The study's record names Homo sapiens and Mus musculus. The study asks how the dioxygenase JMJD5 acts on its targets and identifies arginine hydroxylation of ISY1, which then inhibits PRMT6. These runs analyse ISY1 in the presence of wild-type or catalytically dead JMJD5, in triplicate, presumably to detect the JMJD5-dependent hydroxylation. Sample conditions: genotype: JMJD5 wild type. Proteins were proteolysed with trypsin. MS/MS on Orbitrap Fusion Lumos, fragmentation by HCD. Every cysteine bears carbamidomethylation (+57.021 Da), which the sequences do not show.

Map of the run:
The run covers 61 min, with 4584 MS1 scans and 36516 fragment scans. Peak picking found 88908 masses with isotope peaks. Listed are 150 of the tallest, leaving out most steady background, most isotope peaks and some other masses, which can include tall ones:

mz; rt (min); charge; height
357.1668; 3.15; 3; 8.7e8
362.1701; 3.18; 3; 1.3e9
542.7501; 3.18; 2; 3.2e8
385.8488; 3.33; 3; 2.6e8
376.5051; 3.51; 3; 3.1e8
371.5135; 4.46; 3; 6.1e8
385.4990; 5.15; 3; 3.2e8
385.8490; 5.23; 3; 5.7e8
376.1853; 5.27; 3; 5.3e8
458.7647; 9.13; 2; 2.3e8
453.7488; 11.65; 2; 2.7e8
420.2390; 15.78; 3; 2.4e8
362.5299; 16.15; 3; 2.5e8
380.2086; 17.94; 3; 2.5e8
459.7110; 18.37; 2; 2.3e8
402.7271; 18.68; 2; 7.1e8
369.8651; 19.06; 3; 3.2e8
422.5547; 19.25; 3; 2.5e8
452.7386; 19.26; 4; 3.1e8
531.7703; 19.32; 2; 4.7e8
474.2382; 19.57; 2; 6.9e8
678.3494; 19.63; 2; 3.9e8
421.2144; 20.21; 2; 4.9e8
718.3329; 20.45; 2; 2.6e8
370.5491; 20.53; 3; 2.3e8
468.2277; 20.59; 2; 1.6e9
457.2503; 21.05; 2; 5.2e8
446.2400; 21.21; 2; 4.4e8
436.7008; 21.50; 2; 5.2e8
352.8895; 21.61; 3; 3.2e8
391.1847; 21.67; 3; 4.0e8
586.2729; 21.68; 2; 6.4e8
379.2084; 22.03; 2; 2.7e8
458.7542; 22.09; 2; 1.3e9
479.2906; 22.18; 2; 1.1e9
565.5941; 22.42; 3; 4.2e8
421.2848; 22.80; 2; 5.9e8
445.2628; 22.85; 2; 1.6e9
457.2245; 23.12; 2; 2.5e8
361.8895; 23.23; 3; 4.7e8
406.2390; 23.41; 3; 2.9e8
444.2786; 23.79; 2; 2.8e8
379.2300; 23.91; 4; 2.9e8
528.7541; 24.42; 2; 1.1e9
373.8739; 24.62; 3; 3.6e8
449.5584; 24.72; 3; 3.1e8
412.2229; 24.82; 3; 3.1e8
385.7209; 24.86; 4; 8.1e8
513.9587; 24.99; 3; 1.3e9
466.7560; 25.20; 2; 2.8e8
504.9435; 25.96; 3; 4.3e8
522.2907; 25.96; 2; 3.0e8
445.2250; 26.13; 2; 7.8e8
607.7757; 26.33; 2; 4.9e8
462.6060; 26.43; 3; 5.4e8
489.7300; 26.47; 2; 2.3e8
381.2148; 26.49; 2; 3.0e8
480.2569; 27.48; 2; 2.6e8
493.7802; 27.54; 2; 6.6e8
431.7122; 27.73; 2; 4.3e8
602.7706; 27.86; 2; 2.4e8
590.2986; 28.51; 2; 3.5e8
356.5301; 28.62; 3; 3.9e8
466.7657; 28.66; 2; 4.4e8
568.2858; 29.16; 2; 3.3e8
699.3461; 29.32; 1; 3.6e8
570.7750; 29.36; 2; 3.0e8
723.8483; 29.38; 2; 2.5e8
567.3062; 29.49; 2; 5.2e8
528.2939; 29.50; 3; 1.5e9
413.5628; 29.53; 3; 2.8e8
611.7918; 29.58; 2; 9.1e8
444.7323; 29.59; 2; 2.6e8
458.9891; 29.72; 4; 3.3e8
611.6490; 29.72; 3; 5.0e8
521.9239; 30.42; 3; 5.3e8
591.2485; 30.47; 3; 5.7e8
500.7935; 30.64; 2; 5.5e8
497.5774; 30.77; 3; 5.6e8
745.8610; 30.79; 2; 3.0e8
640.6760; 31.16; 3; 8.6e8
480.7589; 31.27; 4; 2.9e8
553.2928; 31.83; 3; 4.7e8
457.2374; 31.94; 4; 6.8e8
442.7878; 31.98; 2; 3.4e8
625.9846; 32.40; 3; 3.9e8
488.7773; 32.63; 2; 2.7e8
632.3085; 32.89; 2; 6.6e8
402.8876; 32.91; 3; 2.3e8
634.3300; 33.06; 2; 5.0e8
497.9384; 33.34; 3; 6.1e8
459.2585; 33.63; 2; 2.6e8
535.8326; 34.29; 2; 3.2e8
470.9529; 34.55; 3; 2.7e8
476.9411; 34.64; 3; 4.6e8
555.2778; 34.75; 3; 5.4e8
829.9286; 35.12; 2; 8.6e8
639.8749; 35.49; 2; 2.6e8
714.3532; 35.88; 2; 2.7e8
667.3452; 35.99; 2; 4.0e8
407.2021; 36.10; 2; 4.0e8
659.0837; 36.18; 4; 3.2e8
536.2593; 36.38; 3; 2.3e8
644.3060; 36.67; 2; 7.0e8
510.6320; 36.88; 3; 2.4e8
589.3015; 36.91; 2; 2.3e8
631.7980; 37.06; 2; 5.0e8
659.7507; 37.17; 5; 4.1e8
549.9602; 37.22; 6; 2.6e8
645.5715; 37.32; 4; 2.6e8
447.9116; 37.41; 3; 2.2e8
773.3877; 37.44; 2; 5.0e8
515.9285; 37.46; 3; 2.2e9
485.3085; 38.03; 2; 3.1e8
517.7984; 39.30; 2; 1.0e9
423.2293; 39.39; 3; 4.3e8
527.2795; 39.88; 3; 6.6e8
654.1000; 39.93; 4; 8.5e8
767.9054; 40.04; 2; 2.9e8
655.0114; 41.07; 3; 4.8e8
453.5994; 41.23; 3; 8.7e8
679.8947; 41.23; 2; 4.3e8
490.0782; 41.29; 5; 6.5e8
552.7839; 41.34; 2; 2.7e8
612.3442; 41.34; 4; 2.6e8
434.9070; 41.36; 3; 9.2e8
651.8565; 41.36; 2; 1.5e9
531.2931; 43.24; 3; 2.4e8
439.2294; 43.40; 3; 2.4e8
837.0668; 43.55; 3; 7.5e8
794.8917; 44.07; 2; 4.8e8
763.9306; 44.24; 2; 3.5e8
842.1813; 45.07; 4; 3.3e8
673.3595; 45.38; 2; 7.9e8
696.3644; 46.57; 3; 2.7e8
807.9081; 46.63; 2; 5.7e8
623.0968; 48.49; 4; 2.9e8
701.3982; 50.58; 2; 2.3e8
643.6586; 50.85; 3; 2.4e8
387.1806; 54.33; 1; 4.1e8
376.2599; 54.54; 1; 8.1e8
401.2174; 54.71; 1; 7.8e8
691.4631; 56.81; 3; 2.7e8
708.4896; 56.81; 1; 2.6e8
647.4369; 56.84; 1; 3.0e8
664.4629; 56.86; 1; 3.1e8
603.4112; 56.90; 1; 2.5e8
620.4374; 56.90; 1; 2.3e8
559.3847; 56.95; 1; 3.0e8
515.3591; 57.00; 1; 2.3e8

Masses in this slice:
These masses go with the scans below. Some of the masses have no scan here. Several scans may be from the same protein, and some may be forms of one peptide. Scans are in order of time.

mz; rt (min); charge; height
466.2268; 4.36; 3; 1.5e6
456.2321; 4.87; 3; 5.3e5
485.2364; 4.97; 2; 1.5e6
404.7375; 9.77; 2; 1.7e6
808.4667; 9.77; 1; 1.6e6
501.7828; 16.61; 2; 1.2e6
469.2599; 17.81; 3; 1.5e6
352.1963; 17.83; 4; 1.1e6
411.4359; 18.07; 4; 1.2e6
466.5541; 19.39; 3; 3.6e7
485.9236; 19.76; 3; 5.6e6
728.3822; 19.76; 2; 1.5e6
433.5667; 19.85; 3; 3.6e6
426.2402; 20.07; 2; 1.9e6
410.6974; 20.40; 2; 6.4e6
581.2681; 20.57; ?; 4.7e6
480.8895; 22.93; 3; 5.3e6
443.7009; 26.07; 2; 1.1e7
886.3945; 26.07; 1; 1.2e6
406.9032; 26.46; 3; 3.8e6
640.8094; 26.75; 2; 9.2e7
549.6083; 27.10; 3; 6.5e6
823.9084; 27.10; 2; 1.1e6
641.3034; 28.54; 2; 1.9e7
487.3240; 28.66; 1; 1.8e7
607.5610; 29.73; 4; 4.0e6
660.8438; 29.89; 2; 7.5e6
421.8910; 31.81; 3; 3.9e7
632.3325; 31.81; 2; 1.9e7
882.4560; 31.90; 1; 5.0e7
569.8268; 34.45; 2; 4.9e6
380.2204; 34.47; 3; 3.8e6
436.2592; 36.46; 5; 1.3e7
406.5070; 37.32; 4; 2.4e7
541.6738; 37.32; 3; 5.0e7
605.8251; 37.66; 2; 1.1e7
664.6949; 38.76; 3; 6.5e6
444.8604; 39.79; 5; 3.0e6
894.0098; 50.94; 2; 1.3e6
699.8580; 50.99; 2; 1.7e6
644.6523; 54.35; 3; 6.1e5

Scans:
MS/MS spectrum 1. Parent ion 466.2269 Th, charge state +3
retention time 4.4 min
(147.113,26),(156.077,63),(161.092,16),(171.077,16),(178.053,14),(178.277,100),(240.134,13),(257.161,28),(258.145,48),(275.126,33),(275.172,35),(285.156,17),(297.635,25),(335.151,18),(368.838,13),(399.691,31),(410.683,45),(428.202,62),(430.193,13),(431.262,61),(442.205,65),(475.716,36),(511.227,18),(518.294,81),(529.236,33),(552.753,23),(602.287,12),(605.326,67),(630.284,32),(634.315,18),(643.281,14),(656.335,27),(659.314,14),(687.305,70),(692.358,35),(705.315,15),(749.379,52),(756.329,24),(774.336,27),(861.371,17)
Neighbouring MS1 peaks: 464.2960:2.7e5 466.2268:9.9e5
Best match: ESSRSTGSSSGVQK (99%)
Explained peaks:
147.11  y1
257.16  y2-H2O
258.15  y2-NH3
275.17  y2
285.16  internal-GVQ
431.26  y4
442.21  b4-H2O
518.29  y5
529.24  b5-H2O
552.75  b12-H2O 2+
605.33  y6
630.28  b6-H2O
634.32  y13 2+
687.31  b7-H2O
692.36  y7
705.32  b7
749.38  y8
774.34  b8-H2O
861.37  b9-H2O

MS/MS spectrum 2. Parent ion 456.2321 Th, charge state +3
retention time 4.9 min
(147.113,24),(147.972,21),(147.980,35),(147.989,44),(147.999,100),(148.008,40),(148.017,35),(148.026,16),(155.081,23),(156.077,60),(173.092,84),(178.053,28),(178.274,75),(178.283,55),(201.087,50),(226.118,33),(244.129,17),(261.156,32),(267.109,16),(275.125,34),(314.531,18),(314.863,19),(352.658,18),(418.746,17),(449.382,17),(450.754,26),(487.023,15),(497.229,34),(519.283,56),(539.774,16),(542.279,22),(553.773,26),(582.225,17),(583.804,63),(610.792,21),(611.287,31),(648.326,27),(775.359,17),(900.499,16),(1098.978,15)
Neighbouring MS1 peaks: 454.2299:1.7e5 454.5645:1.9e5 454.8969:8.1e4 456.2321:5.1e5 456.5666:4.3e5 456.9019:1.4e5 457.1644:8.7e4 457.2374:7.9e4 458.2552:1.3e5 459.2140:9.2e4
Best match: AEEHQRQNINK (99%)
Explained peaks:
147.11  y1
173.09  a2
201.09  b2
244.13  y2-NH3
261.16  y2
450.75  y7 2+
497.23  b8 2+
519.28  y8 2+
553.77  b9 2+
583.80  y9 2+
610.79  b10 2+
648.33  y10 2+
900.50  y7

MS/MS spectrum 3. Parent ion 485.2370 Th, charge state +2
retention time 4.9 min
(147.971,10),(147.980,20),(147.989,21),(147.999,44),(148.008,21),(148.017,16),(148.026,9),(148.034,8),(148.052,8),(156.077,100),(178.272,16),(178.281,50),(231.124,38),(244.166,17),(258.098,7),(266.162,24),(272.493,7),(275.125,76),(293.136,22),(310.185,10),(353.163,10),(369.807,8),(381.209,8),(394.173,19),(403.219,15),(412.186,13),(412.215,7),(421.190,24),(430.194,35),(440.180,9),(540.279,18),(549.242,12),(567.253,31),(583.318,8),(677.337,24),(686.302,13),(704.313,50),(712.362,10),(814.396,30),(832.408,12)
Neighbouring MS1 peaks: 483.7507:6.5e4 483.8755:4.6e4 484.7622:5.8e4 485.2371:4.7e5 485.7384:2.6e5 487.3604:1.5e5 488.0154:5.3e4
Best match: KHHHHHH (99%)
Explained peaks:
156.08  y1
266.16  b2
275.13  y2-H2O
293.14  y2
403.22  b3
412.19  y3-H2O
421.19  y6 2+
430.19  y3
540.28  b4
549.24  y4-H2O
567.25  y4
677.34  b5
704.31  y5
814.40  b6

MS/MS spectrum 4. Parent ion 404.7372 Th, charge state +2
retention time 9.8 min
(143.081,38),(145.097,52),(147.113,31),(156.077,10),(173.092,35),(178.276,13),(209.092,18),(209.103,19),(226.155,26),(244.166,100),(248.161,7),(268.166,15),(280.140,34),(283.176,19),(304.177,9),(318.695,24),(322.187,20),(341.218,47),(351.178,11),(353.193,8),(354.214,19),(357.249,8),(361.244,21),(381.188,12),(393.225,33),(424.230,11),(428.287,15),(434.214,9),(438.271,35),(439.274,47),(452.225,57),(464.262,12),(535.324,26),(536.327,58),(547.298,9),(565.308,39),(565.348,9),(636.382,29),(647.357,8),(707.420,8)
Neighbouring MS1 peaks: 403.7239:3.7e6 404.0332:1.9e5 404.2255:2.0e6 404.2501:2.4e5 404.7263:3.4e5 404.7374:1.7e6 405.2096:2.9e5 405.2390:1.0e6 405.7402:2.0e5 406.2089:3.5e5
Best match: TAAHAIPK (99%)
Explained peaks:
143.08  internal-AA
145.10  a2
147.11  y1
173.09  b2
209.10  internal-AH
226.16  y2-H2O
244.17  y2
280.14  internal-AAH
283.18  y5 2+
318.70  y6 2+
322.19  internal-HAI
351.18  internal-AAHA
353.19  a4
354.21  y7 2+
357.25  y3
381.19  b4
393.23  internal-AHAI
424.23  a5
428.29  y4
434.21  b5-H2O
452.23  b5
547.30  b6-H2O
565.31  b6
565.35  y5
636.38  y6
707.42  y7

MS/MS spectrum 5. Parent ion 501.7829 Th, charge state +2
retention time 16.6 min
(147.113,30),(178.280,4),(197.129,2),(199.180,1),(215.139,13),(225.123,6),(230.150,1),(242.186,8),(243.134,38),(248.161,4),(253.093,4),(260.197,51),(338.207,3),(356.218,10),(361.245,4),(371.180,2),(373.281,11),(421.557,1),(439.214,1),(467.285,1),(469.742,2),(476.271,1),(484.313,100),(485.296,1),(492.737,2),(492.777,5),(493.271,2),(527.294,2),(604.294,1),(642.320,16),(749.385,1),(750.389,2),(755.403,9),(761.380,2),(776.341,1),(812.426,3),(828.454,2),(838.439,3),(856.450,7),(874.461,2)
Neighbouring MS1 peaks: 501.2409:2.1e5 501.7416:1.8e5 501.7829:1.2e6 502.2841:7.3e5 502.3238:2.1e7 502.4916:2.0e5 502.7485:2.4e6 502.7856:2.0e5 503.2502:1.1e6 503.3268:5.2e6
Best match: IRQEDLTK (95%)
Explained peaks:
147.11  y1
230.15  y2-H2O
248.16  y2
361.25  y3
476.27  y4
492.78  p-H2O 2+
493.27  p-NH3 2+
527.29  b4
642.32  b5
755.40  b6
828.45  a7
838.44  b7-H2O
856.45  b7

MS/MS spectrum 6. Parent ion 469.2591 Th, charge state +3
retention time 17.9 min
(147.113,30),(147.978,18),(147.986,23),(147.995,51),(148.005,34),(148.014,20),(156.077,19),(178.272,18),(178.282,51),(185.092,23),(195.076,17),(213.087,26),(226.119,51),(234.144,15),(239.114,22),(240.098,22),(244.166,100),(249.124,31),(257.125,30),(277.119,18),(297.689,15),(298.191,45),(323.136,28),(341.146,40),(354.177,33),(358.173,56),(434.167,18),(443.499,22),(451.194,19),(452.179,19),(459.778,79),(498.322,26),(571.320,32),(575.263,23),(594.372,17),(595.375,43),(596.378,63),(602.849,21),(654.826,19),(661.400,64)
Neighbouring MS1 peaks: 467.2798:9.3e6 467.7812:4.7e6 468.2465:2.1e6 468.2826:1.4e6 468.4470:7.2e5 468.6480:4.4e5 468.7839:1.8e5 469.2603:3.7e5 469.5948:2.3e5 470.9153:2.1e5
Best match: NSIRHNLSLHSK (90%)
Explained peaks:
147.11  y1
234.14  y2
354.18  y3-NH3
571.32  y5
602.85  y10 2+

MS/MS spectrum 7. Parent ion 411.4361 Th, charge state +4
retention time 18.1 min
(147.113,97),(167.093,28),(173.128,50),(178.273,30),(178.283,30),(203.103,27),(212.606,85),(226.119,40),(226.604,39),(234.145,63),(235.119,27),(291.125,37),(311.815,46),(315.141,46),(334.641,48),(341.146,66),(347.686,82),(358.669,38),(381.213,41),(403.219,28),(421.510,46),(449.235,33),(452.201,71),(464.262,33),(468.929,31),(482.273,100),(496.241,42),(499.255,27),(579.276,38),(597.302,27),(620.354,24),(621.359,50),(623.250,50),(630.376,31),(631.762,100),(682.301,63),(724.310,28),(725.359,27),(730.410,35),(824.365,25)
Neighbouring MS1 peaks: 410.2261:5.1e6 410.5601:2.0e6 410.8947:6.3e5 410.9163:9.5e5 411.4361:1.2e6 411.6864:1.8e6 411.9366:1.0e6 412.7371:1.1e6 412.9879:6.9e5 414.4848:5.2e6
Best match: (+43.01)-DRHESVGHGEDFSK (85%)
Explained peaks:
147.11  y1
226.60  b3 2+
234.15  y2
291.13  b4 2+
315.14  b2
334.64  b5 2+
381.21  y3
421.51  b11 3+
452.20  b3
496.24  y4
623.25  b11-NH3 2+
631.76  b11 2+
682.30  y6
824.37  b7

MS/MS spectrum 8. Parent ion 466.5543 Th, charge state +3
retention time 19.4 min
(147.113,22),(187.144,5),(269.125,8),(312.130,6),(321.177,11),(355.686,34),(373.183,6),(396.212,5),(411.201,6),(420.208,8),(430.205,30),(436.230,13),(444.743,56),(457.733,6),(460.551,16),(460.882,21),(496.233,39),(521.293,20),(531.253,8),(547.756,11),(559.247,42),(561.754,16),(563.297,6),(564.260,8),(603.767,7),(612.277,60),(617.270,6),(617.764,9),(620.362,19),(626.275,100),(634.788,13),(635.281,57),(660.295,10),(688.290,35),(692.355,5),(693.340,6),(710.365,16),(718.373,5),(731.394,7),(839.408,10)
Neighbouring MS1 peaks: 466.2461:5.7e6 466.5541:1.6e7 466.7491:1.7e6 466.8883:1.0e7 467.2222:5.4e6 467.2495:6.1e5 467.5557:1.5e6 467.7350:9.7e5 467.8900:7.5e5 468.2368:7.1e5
Best match: RESGEEFRMEK (99%)
Explained peaks:
147.11  y1
269.13  b2-NH3
355.69  y5 2+
373.18  b3
411.20  y6-H2O 2+
420.21  y6 2+
430.21  b4
460.55  p-H2O 3+
460.88  p-NH3 3+
496.23  b8 2+
531.25  a5
547.76  y9-H2O 2+
559.25  b5
561.75  b9 2+
563.30  y4
564.26  internal-EFRM
612.28  y10-H2O 2+
617.27  b10-H2O 2+
617.76  b10-NH3 2+
626.28  b10 2+
660.30  a6
688.29  b6
692.36  y5-H2O
693.34  y5-NH3
710.37  y5
839.41  y6

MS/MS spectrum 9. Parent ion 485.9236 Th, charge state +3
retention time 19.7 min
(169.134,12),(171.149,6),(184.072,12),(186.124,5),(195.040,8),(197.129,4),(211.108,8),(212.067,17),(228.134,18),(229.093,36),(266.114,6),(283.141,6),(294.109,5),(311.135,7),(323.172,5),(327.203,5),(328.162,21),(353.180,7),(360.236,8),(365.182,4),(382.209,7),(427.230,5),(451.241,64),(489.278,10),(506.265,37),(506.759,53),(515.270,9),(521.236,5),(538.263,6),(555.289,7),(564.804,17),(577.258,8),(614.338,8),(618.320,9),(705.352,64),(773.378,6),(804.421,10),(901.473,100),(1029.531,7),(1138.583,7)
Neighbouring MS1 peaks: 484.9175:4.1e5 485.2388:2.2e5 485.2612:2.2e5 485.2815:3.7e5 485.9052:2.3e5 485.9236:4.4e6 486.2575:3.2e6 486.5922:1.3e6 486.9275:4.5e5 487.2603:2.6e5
Best match: NNVVQPVSEEGRK (99%)
Explained peaks:
169.13  internal-PV-CO
197.13  internal-PV
212.07  b2-NH3
228.13  internal-VQ
229.09  b2
311.14  b3-NH3
327.20  internal-VVQ
328.16  b3
353.18  y6 2+
360.24  y3
427.23  b4
451.24  y8 2+
489.28  y4
506.27  y9-H2O 2+
506.76  y9-NH3 2+
515.27  y9 2+
538.26  b5-NH3
555.29  b5
564.80  y10 2+
614.34  y11 2+
618.32  y5
705.35  y6
804.42  y7
901.47  y8
1029.53  y9

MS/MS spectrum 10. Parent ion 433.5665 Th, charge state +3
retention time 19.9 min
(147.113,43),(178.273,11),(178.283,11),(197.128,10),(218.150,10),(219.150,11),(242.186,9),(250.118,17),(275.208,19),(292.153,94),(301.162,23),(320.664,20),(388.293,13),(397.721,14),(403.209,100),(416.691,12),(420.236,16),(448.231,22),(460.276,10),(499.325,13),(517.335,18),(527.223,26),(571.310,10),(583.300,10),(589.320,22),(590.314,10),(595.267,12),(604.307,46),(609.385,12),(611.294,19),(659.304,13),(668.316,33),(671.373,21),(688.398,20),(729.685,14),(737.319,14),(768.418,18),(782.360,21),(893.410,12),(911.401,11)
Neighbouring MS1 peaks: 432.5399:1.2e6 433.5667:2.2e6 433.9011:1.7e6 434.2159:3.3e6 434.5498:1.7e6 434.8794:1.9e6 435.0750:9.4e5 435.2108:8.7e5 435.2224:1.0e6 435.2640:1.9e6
Best match: GSRFYGNELKK (99%)
Explained peaks:
147.11  y1
275.21  y2
301.16  b3
388.29  y3
420.24  a4
448.23  b4
499.33  y4-H2O
517.34  y4
583.30  a5
611.29  b5
668.32  b6
671.37  y6-NH3
688.40  y6
782.36  b7
911.40  b8

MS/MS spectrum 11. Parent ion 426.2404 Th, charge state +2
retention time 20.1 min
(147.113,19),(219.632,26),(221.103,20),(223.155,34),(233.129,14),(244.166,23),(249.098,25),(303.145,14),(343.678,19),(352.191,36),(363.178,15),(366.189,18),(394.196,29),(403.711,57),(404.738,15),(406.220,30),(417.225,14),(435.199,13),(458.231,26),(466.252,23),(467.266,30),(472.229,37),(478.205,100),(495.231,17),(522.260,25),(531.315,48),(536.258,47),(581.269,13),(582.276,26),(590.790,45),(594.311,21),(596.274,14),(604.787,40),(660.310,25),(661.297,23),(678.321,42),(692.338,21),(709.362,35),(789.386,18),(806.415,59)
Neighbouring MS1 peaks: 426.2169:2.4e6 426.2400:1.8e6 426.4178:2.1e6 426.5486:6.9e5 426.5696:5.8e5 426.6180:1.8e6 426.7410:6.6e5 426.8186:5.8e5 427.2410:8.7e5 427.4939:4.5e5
Best match: unidentified

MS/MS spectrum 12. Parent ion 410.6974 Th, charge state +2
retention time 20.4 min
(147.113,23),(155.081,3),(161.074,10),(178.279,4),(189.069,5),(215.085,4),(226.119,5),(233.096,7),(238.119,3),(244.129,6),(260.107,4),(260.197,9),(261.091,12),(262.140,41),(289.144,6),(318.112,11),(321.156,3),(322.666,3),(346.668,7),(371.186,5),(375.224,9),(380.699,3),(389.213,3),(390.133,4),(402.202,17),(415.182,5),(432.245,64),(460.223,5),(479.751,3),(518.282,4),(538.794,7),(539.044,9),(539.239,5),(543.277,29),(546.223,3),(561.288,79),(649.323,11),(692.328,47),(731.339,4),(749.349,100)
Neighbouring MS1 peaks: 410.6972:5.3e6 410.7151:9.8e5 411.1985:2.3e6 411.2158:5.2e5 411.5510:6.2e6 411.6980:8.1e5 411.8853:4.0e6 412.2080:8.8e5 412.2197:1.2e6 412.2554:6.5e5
Best match: AGMEGLDK (99%)
Explained peaks:
147.11  y1
161.07  internal-GM-CO
189.07  internal-GM
233.10  internal-ME-CO
244.13  y2-H2O
260.11  b3
261.09  internal-ME
262.14  y2
318.11  internal-GME
346.67  y6 2+
375.22  y3
415.18  internal-EGLD
432.25  y4
543.28  y5-H2O
561.29  y5
692.33  y6
731.34  y7-H2O
749.35  y7

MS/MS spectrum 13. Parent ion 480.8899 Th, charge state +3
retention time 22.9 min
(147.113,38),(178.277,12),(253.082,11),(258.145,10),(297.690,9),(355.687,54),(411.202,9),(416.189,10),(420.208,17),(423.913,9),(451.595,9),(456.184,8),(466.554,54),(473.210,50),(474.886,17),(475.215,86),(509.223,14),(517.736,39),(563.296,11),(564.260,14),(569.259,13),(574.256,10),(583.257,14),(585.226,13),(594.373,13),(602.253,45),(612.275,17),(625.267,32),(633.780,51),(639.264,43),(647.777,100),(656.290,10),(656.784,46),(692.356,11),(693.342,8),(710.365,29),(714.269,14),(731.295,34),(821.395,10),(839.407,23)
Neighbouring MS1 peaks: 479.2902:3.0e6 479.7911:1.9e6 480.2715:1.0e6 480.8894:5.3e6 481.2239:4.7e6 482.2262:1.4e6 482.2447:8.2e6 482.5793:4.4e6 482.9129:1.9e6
Relative to scan 8, this peptide measures about 43.01 Da heavier. The peaks in common include scan 8's y1, y4, y5, y5 2+, y6 and y6 2+. Shifted by that mass, divided by the ion's charge: scan 8's b3 to 416.19, b4 to 473.21, b5 to 602.25, b6 to 731.30, b8 2+ to 517.74.
Best match: (+43.01)-RESGEEFRMEK (90%)
Explained peaks:
147.11  y1
258.15  y2-H2O
355.69  y5 2+
411.20  y6-H2O 2+
416.19  b3
420.21  y6 2+
456.18  b4-NH3
473.21  b4
474.89  p-H2O 3+
475.22  p-NH3 3+
509.22  b8-NH3 2+
517.74  b8 2+
563.30  y4
564.26  internal-EFRM
574.26  b9-H2O 2+
583.26  b9 2+
585.23  b5-NH3
602.25  b5
612.28  y10-H2O 2+
639.26  b10-NH3 2+
647.78  b10 2+
692.36  y5-H2O
693.34  y5-NH3
710.37  y5
714.27  b6-NH3
731.30  b6
821.40  y6-H2O
839.41  y6

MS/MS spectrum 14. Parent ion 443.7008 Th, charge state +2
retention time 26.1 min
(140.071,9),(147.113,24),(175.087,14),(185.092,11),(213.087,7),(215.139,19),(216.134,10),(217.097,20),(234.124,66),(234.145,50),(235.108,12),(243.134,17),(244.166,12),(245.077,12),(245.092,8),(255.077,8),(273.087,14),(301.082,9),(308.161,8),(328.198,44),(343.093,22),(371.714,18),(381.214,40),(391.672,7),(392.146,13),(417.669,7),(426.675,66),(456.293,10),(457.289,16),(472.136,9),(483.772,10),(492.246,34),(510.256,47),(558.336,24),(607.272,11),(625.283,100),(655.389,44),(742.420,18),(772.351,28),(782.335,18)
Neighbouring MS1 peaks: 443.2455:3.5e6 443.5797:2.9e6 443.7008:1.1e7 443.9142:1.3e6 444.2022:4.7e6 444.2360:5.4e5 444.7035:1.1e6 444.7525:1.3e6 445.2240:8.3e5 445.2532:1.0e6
Best match: NFDEFSK (99%)
Explained peaks:
147.11  y1
216.13  y2-H2O
217.10  internal-FS-H2O
234.12  a2
234.15  y2
235.11  internal-FS
245.08  internal-DE
245.09  b2-NH3
381.21  y3
392.15  internal-FDE
492.25  y4-H2O
510.26  y4
607.27  y5-H2O
625.28  y5
772.35  y6
Further peaks fit a co-eluting peptide: ETIELSPTGRPK, 3+, precursor 443.25. Ions: y2 244.17, y4 457.29, y5 558.34, y6 655.39, y7 742.42

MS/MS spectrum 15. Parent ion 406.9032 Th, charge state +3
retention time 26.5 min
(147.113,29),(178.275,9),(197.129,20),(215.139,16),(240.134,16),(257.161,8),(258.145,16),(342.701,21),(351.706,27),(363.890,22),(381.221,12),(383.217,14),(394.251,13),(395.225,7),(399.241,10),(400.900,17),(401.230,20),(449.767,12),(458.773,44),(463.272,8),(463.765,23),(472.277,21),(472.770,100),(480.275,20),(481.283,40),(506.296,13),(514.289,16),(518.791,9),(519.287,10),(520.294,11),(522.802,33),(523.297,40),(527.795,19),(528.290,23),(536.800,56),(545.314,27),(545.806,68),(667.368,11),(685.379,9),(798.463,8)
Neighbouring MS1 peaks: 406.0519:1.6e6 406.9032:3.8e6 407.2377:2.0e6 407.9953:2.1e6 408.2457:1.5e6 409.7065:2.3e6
Best match: EIRFRIEQK (98%)
Explained peaks:
147.11  y1
215.14  a2
257.16  y2-H2O
258.15  y2-NH3
342.70  b5-H2O 2+
351.71  b5 2+
363.89  y8 3+
381.22  b3-H2O
400.90  p-H2O 3+
401.23  p-NH3 3+
463.77  b7-H2O 2+
472.77  b7 2+
480.28  y7-NH3 2+
527.80  b8-H2O 2+
528.29  b4-H2O
536.80  b8 2+
685.38  b5-NH3
798.46  b6-NH3

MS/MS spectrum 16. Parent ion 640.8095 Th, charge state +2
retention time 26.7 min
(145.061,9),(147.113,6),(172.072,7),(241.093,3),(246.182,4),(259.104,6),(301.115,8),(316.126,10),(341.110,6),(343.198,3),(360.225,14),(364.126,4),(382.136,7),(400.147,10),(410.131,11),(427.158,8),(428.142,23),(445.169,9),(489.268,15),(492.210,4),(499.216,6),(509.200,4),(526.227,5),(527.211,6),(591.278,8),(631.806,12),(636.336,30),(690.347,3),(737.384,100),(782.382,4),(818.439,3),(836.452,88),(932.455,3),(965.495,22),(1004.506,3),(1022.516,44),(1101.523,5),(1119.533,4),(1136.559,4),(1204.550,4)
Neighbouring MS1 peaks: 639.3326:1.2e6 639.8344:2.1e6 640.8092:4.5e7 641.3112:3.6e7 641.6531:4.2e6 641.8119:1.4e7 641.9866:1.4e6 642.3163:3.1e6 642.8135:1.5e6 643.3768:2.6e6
Best match: SGNGEVTFENVK (99%)
Explained peaks:
145.06  b2
147.11  y1
172.07  internal-GN
241.09  b3-H2O
246.18  y2
259.10  b3
301.12  internal-NGE
316.13  b4
343.20  y3-NH3
360.23  y3
427.16  b5-H2O
428.14  b5-NH3
445.17  b5
489.27  y4
492.21  internal-TFEN
526.23  b6-H2O
527.21  b6-NH3
631.81  p-H2O 2+
636.34  y5
737.38  y6
818.44  y7-H2O
836.45  y7
965.50  y8
1004.51  y9-H2O
1022.52  y9
1119.53  y10-NH3
1136.56  y10

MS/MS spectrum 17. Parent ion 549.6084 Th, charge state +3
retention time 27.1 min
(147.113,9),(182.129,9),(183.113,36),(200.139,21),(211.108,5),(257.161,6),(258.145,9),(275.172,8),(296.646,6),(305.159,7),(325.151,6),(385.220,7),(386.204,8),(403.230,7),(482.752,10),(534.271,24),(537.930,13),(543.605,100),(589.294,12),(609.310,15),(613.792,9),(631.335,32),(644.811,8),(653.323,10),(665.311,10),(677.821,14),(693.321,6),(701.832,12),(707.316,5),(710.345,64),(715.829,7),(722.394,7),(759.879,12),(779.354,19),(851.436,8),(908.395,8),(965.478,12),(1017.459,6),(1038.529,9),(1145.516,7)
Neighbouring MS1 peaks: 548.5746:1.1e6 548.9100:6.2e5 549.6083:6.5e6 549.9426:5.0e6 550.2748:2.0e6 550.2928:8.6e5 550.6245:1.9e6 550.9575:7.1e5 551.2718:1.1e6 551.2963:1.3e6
Best match: QVNQRIENMMQQK (99%)
Explained peaks:
147.11  y1
200.14  a2
211.11  b2-NH3
257.16  y2-H2O
258.15  y2-NH3
275.17  y2
305.16  b5-NH3 2+
325.15  b3-NH3
385.22  y3-H2O
386.20  y3-NH3
403.23  y3
482.75  b8-H2O 2+
534.27  y4
543.61  p-H2O 3+
589.29  y9 2+
609.31  b5-NH3
613.79  b10-H2O 2+
644.81  y10-NH3 2+
653.32  y10 2+
665.31  y5
677.82  b11-H2O 2+
701.83  y11-NH3 2+
710.35  y11 2+
722.39  b6-NH3
759.88  y12 2+
779.35  y6
851.44  b7-NH3
908.40  y7
965.48  b8-NH3

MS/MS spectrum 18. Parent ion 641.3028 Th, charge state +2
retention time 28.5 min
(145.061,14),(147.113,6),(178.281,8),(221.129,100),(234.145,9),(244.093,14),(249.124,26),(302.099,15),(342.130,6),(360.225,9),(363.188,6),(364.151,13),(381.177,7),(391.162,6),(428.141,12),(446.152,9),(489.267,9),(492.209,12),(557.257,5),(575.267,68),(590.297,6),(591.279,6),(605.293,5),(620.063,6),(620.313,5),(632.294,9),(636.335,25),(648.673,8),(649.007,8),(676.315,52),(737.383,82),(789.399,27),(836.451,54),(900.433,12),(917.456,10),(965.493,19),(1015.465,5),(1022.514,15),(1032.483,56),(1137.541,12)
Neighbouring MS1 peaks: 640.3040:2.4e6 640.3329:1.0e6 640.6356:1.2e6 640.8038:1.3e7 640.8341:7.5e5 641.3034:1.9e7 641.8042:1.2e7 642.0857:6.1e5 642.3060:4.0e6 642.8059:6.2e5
Compared with scan 16, the neutral mass is about 0.99 Da heavier. Recurring here: scan 16's y1, y3, y4, y5, y6, y7, y8 and y9. Shifted by that mass: scan 16's b5 to 446.15, y10 to 1137.54.
Best match: SGN(+0.98)GEVTFENVK (99%)
Explained peaks:
145.06  b2
147.11  y1
302.10  internal-N(+0.98)GE
360.23  y3
391.16  internal-FEN
428.14  b5-H2O
446.15  b5
489.27  y4
632.29  p-H2O 2+
636.34  y5
737.38  y6
836.45  y7
965.49  y8
1022.51  y9
1137.54  y10
Further peaks fit a co-eluting peptide: TFDQLTPDESK, 2+, precursor 640.80. Ions: y2 234.15, b2 249.12, y3 363.19, b3 364.15, b4 492.21, y5 575.27, b5 605.29, y6 676.32, y7 789.40, y8 917.46, y9 1032.48

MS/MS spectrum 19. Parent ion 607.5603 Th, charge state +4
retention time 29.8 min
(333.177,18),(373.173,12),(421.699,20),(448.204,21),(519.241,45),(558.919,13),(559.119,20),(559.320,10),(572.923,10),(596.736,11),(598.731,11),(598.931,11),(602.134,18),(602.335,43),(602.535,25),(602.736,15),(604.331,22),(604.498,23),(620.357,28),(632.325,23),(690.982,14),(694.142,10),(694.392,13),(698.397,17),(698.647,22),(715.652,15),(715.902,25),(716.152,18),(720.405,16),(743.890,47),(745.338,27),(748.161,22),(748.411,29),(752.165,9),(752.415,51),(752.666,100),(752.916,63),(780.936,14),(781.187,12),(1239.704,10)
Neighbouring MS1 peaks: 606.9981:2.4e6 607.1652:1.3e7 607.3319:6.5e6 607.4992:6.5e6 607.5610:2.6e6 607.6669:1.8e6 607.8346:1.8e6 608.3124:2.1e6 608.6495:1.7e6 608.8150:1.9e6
Best match: VAHHGENPVSCPELVQQLREK (60%)
Explained peaks:
373.17  b7 2+
421.70  b8 2+
620.36  y10 2+
743.89  y12 2+
745.34  b7
1239.70  y10

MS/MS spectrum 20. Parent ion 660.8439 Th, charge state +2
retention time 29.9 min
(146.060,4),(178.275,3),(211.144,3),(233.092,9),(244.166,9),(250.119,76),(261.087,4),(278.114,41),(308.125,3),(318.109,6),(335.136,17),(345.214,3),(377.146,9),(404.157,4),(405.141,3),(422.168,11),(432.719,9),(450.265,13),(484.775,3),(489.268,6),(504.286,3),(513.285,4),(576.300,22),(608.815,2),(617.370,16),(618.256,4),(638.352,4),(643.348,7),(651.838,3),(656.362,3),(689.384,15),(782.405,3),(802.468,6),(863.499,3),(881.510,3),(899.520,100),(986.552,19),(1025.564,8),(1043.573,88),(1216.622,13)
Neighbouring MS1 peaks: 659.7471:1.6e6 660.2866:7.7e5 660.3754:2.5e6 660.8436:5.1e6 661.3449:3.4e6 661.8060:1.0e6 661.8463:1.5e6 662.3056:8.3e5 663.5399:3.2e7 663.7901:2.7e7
Best match: NYGSPLISGSTPK (99%)
Explained peaks:
211.14  internal-PL
244.17  y2
250.12  a2
261.09  b2-NH3
278.11  b2
308.13  internal-YGS
318.11  b3-NH3
335.14  b3
345.21  y3
404.16  b4-H2O
405.14  b4-NH3
422.17  b4
450.27  y9 2+
484.78  y10-H2O 2+
489.27  y5
513.29  y11-H2O 2+
576.30  y6
651.84  p-H2O 2+
689.38  y7
802.47  y8
881.51  y9-H2O
899.52  y9
986.55  y10
1025.56  y11-H2O
1043.57  y11

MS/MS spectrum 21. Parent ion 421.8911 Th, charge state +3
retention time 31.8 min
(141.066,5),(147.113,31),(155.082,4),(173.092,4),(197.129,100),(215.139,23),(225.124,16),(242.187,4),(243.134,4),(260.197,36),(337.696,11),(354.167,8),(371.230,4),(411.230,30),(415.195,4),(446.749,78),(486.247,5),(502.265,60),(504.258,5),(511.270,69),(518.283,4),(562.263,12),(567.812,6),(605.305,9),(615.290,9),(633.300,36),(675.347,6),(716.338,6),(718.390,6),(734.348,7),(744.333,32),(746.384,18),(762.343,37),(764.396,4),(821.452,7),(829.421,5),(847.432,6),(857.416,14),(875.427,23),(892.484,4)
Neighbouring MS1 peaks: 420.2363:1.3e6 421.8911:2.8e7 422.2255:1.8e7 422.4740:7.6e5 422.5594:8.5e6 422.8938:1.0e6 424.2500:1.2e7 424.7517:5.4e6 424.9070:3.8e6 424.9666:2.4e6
Best match: ELEAFREELK (99%)
Explained peaks:
147.11  y1
215.14  a2
225.12  b2-H2O
242.19  y2-H2O
243.13  b2
260.20  y2
337.70  y5 2+
354.17  b3-H2O
371.23  y3-H2O
411.23  y6 2+
415.20  internal-REE
446.75  y7 2+
502.27  y8-H2O 2+
504.26  internal-EAFR
511.27  y8 2+
518.28  y4
562.26  internal-FREE
567.81  y9 2+
718.39  a6
746.38  b6
821.45  y6
847.43  a7
857.42  b7-H2O
875.43  b7
892.48  y7

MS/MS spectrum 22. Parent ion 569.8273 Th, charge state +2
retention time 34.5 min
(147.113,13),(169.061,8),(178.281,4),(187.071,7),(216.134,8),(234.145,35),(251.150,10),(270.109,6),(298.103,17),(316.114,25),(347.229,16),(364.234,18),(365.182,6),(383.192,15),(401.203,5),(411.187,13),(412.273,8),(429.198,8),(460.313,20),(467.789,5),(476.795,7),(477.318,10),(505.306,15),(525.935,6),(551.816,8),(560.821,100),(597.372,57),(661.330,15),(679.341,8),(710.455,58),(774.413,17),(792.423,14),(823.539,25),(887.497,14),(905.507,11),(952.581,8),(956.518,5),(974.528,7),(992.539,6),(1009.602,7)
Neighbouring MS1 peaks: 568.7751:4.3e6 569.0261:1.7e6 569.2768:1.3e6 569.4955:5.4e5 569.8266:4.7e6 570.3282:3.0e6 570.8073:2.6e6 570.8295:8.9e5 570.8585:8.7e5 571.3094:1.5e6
Best match: EGEIIHLISK (99%)
Explained peaks:
147.11  y1
169.06  b2-H2O
187.07  b2
216.13  y2-H2O
234.15  y2
251.15  internal-IH
298.10  b3-H2O
316.11  b3
347.23  y3
364.23  internal-IIH
401.20  a4
411.19  b4-H2O
412.27  y7 2+
429.20  b4
460.31  y4
467.79  y8-H2O 2+
476.80  y8 2+
477.32  internal-IIHL
505.31  y9 2+
560.82  p-H2O 2+
597.37  y5
661.33  b6-H2O
679.34  b6
710.46  y6
774.41  b7-H2O
792.42  b7
823.54  y7
887.50  b8-H2O
905.51  b8
952.58  y8
974.53  b9-H2O
992.54  b9
1009.60  y9

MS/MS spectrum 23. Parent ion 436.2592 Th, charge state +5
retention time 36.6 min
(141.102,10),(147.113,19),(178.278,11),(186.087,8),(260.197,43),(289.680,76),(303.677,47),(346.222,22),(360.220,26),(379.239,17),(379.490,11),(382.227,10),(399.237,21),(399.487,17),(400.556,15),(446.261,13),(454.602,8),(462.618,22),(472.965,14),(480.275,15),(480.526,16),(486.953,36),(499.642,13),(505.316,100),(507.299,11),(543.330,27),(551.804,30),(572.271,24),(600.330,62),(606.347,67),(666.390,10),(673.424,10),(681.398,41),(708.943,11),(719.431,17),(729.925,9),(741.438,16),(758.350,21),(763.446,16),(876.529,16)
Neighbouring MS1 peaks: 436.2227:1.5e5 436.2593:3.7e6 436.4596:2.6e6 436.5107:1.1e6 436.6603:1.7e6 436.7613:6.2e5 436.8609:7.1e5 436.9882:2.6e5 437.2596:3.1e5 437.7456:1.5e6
Best match: AQRLHLPPVRLAELHADLK (90%)
Explained peaks:
147.11  y1
260.20  y2
303.68  b5 2+
360.22  b6 2+
446.26  y4
454.60  y12 3+
486.95  y13 3+
606.35  b5
666.39  internal-PVRLAE
681.40  y12 2+
719.43  b6
729.93  y13 2+
741.44  b13 2+

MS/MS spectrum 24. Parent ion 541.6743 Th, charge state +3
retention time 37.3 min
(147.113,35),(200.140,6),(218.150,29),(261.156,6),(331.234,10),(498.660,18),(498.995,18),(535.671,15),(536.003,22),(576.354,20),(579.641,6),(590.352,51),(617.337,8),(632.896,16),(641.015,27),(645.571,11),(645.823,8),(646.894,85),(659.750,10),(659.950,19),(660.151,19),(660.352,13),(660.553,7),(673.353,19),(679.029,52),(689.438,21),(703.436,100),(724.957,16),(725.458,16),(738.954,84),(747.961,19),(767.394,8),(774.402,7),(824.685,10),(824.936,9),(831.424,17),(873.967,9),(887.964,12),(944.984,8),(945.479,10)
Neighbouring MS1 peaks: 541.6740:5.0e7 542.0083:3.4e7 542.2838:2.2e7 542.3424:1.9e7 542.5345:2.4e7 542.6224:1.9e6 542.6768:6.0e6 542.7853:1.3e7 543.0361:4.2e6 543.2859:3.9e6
Best match: EARLIRNLNVILAK (90%)
Explained peaks:
147.11  y1
200.14  y2-H2O
218.15  y2
331.23  y3
498.66  y13 3+
499.00  y13 3+ 13C
535.67  p-H2O 3+
536.00  p-NH3 3+
590.35  b10 2+
646.89  b11 2+
703.44  b12 2+
738.95  b13 2+

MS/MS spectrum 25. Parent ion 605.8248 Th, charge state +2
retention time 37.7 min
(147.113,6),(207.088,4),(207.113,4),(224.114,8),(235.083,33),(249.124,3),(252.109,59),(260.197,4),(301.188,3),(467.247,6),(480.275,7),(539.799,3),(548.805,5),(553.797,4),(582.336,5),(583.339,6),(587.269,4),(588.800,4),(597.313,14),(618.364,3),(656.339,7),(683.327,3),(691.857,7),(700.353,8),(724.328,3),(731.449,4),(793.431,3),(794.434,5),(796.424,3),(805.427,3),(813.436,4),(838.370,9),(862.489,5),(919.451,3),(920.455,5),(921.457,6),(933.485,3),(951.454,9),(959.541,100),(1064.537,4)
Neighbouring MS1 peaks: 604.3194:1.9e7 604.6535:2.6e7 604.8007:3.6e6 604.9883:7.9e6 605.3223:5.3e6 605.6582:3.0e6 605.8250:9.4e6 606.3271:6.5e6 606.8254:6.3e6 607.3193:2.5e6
Best match: NHPMLMNLLK (99%)
Explained peaks:
147.11  y1
224.11  a2
235.08  b2-NH3
252.11  b2
260.20  y2
480.28  y8 2+
548.81  y9 2+
587.27  internal-PMLMN
597.31  p-NH3 2+
618.36  y5
700.35  internal-PMLMNL
724.33  b6
731.45  y6
838.37  b7
862.49  y7
951.45  b8
959.54  y8
1064.54  b9

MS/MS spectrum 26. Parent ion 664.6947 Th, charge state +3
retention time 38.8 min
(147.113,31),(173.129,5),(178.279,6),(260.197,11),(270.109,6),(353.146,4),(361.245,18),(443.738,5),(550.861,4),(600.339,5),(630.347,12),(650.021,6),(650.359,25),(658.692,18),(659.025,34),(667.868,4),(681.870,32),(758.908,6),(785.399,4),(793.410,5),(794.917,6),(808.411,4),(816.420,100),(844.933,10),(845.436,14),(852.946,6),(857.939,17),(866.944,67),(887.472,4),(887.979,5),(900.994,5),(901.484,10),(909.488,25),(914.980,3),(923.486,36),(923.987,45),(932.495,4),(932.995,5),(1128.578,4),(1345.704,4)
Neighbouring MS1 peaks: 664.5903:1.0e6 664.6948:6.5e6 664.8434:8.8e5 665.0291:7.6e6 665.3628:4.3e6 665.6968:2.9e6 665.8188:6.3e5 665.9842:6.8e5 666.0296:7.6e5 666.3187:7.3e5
Best match: none found

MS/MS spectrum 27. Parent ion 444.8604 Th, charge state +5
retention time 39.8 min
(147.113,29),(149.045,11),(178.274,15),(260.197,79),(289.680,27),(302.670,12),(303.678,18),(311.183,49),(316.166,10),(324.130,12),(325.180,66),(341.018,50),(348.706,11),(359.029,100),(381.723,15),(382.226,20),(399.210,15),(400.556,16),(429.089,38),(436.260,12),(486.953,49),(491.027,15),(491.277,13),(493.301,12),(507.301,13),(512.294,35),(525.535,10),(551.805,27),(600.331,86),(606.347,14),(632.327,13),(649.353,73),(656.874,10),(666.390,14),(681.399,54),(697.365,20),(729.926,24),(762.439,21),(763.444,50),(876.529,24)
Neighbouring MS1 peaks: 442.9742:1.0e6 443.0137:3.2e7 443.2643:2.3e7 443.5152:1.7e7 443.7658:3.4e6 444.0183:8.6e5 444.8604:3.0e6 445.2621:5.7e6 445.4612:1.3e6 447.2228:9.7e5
Best match: (+43.01)-AQRLHLPPVRLAELHADLK (35%)
Explained peaks:
147.11  y1
260.20  y2
324.13  internal-HAD
325.18  b5 2+
348.71  y6 2+
381.72  b6 2+
399.21  b3
486.95  y13 3+
512.29  b4
632.33  b5-NH3
649.35  b5
666.39  internal-PVRLAE
681.40  y12 2+
729.93  y13 2+
762.44  b6

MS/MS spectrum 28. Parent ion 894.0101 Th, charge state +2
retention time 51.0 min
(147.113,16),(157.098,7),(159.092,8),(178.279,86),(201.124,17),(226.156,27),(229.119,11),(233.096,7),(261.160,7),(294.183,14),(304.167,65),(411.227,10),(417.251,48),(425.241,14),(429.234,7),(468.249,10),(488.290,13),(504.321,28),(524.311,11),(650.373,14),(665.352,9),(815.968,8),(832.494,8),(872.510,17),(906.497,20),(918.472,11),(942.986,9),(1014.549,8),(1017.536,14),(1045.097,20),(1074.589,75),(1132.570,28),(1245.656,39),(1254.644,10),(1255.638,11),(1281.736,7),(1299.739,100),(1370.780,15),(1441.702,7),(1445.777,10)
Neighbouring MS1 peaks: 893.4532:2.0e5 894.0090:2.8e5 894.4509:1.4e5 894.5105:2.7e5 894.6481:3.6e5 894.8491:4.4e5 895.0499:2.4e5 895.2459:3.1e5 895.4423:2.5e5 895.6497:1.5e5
Best match: (+43.01)-LFLAPKPAPVLESSFK (90%)
Explained peaks:
147.11  y1
157.10  b1
226.16  internal-PK
261.16  internal-FL
294.18  y2
304.17  b2
417.25  b3
429.23  internal-VLES
468.25  y4
488.29  b4
650.37  y12 2+
815.97  y15 2+
906.50  y8
1074.59  y10
1281.74  y12-H2O
1299.74  y12
1370.78  y13

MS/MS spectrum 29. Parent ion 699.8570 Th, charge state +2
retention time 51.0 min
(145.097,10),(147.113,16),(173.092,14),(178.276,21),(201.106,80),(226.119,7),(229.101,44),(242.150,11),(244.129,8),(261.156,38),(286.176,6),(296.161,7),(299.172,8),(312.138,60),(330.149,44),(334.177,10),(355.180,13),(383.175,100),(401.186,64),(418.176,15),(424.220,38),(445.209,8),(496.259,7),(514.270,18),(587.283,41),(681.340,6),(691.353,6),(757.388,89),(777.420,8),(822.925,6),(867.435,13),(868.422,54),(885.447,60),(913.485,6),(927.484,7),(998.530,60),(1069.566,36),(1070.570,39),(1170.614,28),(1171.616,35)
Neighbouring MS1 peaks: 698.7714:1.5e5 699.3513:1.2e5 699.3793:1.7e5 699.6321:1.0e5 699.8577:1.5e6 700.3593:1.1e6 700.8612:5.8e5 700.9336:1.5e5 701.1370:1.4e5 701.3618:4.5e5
Best match: MPTVGTEERPPGK (90%)
Explained peaks:
147.11  y1
201.11  a2
229.10  b2
312.14  b3-H2O
330.15  b3
587.28  b6
1069.57  y10
1070.57  y10 13C
1170.61  y11
1171.62  y11 13C

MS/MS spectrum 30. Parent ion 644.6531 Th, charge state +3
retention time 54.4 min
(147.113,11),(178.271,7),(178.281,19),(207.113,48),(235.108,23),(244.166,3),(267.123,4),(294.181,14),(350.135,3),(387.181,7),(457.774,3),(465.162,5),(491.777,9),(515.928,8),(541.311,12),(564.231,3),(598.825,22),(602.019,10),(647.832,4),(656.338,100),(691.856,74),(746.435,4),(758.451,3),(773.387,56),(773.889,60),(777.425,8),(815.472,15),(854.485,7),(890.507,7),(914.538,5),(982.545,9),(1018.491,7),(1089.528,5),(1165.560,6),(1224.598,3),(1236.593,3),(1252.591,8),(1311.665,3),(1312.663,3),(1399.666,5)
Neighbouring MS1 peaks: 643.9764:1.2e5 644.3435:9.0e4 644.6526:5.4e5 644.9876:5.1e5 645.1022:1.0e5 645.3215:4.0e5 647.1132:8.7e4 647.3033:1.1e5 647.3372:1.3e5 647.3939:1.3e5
Best match: unknown

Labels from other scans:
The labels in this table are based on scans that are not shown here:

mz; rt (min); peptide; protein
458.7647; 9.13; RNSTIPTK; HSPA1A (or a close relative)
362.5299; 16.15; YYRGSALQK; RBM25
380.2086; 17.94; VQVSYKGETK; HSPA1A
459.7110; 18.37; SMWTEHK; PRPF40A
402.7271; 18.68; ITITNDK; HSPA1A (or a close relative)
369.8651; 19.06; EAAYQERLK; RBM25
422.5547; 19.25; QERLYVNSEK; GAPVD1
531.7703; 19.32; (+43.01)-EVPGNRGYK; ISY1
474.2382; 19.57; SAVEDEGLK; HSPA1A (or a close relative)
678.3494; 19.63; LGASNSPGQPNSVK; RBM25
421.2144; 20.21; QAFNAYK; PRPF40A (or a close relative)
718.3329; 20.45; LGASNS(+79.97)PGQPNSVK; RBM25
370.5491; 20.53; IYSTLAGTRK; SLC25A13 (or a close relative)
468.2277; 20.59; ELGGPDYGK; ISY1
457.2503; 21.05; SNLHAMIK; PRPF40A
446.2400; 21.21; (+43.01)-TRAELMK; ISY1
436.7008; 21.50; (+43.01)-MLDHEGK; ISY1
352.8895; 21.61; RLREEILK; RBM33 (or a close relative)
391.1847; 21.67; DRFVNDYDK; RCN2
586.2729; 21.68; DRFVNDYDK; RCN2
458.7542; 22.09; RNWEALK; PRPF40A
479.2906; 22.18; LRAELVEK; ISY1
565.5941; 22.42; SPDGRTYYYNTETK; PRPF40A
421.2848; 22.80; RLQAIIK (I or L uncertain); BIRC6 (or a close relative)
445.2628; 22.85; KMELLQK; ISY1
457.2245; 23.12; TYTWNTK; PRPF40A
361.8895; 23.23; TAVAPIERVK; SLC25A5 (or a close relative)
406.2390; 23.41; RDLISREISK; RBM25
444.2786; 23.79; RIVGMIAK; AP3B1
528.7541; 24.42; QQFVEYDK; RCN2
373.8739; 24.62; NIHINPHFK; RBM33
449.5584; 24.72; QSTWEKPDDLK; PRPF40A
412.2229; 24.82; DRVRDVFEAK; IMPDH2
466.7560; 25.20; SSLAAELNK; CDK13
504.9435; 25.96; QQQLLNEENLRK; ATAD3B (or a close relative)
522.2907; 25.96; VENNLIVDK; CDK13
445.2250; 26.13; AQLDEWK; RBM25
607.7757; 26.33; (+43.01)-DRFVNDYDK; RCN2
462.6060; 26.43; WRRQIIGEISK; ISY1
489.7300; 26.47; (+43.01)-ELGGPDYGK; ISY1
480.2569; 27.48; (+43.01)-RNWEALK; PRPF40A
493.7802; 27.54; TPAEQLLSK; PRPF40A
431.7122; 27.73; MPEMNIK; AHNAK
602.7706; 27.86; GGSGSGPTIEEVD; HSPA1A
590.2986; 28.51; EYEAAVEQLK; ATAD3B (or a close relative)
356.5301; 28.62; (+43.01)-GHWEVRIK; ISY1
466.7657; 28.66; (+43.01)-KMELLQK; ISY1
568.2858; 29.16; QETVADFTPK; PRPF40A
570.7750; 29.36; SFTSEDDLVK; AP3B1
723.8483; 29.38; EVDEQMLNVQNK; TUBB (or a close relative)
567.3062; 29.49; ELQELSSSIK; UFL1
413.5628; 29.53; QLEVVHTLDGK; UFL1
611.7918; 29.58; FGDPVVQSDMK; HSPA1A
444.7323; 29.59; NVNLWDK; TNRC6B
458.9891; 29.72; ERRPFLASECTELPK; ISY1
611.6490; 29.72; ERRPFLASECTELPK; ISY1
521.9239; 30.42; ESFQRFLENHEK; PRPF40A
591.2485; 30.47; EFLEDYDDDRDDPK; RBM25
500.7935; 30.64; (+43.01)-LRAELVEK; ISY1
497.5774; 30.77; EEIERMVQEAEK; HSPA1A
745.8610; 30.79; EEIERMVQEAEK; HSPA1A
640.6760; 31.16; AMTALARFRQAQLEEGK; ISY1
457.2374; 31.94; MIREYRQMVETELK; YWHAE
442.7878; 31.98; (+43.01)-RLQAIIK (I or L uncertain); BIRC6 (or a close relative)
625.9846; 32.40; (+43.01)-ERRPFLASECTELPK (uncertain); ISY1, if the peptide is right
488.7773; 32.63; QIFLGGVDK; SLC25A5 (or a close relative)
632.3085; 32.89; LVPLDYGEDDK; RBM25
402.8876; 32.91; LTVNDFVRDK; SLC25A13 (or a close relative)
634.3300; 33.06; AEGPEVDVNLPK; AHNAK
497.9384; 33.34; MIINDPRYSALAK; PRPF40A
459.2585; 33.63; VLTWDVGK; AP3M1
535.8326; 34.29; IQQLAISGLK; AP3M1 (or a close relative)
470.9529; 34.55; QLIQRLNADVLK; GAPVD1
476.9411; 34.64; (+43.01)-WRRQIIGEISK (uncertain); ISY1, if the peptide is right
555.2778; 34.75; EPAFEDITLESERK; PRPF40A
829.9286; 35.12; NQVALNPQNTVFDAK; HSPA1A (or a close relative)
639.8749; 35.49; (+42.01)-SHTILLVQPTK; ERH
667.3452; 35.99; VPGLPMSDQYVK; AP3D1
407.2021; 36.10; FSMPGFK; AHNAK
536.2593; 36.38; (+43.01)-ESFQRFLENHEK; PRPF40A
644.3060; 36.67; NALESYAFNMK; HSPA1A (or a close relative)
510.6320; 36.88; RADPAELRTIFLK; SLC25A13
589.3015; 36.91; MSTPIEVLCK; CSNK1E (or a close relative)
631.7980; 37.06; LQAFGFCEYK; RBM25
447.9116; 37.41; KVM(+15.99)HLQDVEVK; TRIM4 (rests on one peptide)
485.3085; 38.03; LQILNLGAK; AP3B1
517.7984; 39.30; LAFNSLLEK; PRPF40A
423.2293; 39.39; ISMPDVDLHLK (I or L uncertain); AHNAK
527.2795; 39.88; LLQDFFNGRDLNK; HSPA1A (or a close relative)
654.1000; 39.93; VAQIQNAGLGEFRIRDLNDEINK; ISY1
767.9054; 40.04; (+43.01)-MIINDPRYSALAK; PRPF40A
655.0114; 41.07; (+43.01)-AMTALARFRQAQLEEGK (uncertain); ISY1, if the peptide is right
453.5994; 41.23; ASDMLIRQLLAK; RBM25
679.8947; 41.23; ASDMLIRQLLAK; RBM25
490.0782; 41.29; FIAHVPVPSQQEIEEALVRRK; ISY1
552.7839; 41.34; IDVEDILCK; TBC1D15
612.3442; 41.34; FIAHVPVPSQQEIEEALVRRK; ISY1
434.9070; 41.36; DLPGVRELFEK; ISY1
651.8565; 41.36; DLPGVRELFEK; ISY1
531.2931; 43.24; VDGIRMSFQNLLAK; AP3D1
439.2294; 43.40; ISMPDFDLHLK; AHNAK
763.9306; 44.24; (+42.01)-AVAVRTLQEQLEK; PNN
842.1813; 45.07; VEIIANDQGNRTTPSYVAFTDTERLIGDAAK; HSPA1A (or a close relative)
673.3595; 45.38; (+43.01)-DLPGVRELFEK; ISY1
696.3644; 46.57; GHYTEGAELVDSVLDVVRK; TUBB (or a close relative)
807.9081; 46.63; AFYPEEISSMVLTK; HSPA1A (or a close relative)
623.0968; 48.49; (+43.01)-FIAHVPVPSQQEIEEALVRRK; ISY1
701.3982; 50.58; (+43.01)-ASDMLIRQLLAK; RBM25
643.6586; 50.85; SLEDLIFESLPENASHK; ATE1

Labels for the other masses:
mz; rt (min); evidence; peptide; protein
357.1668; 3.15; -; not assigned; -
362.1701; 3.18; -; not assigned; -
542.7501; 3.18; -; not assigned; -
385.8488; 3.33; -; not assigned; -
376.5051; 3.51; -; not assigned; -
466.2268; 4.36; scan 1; ESSRSTGSSSGVQK; POLK
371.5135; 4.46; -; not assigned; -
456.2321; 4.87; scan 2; AEEHQRQNINK; WIZ
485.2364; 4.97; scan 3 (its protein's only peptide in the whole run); KHHHHHH; scFv B8E5 (or a close relative) (rests on one peptide)
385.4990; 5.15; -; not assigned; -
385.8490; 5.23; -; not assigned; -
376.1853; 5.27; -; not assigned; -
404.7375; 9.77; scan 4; TAAHAIPK; AP3B2
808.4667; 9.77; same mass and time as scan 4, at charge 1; TAAHAIPK; AP3B2
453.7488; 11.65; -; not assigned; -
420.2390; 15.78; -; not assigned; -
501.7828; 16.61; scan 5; IRQEDLTK; HSF2
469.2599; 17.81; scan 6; NSIRHNLSLHSK; FOXO1 (or a close relative)
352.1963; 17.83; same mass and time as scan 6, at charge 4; NSIRHNLSLHSK; FOXO1 (or a close relative)
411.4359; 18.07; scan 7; (+43.01)-DRHESVGHGEDFSK; MED1
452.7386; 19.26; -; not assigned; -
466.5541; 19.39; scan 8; RESGEEFRMEK; LRPAP1
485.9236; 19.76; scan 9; NNVVQPVSEEGRK; HSF2
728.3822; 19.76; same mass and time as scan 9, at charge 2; NNVVQPVSEEGRK; HSF2
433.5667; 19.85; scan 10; GSRFYGNELKK; POLK
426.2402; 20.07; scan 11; not assigned; -
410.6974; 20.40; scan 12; AGMEGLDK; POLK
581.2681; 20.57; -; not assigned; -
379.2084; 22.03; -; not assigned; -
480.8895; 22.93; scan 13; (+43.01)-RESGEEFRMEK; LRPAP1
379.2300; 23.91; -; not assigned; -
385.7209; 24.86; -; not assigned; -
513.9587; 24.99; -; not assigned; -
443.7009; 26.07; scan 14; NFDEFSK; MED1
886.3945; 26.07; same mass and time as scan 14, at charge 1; NFDEFSK; MED1
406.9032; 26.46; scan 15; EIRFRIEQK; POLK
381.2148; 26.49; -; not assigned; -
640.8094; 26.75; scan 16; SGNGEVTFENVK; SLC25A12
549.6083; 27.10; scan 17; QVNQRIENMMQQK; POLK
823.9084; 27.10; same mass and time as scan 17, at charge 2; QVNQRIENMMQQK; POLK
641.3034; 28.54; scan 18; SGN(+0.98)GEVTFENVK; SLC25A12
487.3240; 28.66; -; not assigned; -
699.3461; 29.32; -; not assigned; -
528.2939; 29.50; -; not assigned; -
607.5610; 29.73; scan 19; VAHHGENPVSCPELVQQLREK (uncertain); MED1, if the peptide is right
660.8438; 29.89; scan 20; NYGSPLISGSTPK; MED1
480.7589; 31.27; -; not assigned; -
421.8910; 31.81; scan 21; ELEAFREELK; LRPAP1
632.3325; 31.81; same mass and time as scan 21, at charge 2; ELEAFREELK; LRPAP1
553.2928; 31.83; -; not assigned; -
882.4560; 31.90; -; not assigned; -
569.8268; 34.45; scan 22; EGEIIHLISK; CD2AP
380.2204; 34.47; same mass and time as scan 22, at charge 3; EGEIIHLISK; CD2AP
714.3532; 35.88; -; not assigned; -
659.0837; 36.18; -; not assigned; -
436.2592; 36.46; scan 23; AQRLHLPPVRLAELHADLK; LRPAP1
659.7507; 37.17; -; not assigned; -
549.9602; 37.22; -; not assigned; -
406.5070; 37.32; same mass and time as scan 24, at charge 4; EARLIRNLNVILAK; LRPAP1
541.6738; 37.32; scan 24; EARLIRNLNVILAK; LRPAP1
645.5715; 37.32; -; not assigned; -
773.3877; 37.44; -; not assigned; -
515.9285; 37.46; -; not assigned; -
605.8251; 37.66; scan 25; NHPMLMNLLK; MED1
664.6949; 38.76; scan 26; not assigned; -
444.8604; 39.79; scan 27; (+43.01)-AQRLHLPPVRLAELHADLK (only a guess); LRPAP1, if the peptide is right
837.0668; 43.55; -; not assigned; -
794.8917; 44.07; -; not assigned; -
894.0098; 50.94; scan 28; (+43.01)-LFLAPKPAPVLESSFK; AP3B2
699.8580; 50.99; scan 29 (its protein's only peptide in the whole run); MPTVGTEERPPGK; Med13l (rests on one peptide)
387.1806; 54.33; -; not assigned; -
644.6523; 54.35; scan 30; not assigned; -
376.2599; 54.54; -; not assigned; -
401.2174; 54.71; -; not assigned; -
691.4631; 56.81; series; probably a PEG-type polymer or detergent, one of a series with steps of C2H4O; -
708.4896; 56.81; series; probably a PEG-type polymer or detergent, one of a series with steps of C2H4O; -
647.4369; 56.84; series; probably a PEG-type polymer or detergent, one of a series with steps of C2H4O; -
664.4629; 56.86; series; probably a PEG-type polymer or detergent, one of a series with steps of C2H4O; -
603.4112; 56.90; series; probably a PEG-type polymer or detergent, one of a series with steps of C2H4O; -
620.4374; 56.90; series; probably a PEG-type polymer or detergent, one of a series with steps of C2H4O; -
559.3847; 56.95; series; probably a PEG-type polymer or detergent, one of a series with steps of C2H4O; -
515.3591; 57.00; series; probably a PEG-type polymer or detergent, one of a series with steps of C2H4O; -

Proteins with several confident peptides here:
- Scans 1, 10, 12, 15 and 17: 5 peptides of DNA polymerase kappa (POLK, Q9UBT6). These scans cover residues 26-33, 46-56, 59-71, 296-304 and 823-836 of its 870 residues.
- Scans 4 and 28: 2 peptides of AP-3 complex subunit beta-2 (AP3B2, Q13367). These scans cover residues 164-171 and 602-617 of its 1082 residues.
- Scans 5 and 9: 2 peptides of Heat shock factor protein 2 (HSF2, Q03933). These scans cover residues 121-128 and 421-433 of its 536 residues.
- Scans 7, 14, 20 and 25: 4 peptides of Mediator of RNA polymerase II transcription subunit 1 (MED1, Q15648). These scans cover residues 146-152, 584-597, 641-650 and 1430-1442 of its 1581 residues. Scan 19 may belong here too.
- Scans 8, 13, 21, 23 and 24: 4 peptides of Alpha-2-macroglobulin receptor-associated protein (LRPAP1, P30533). These scans cover residues 48-58, 66-84, 108-121 and 273-282 of its 357 residues. Scan 27 may belong here too.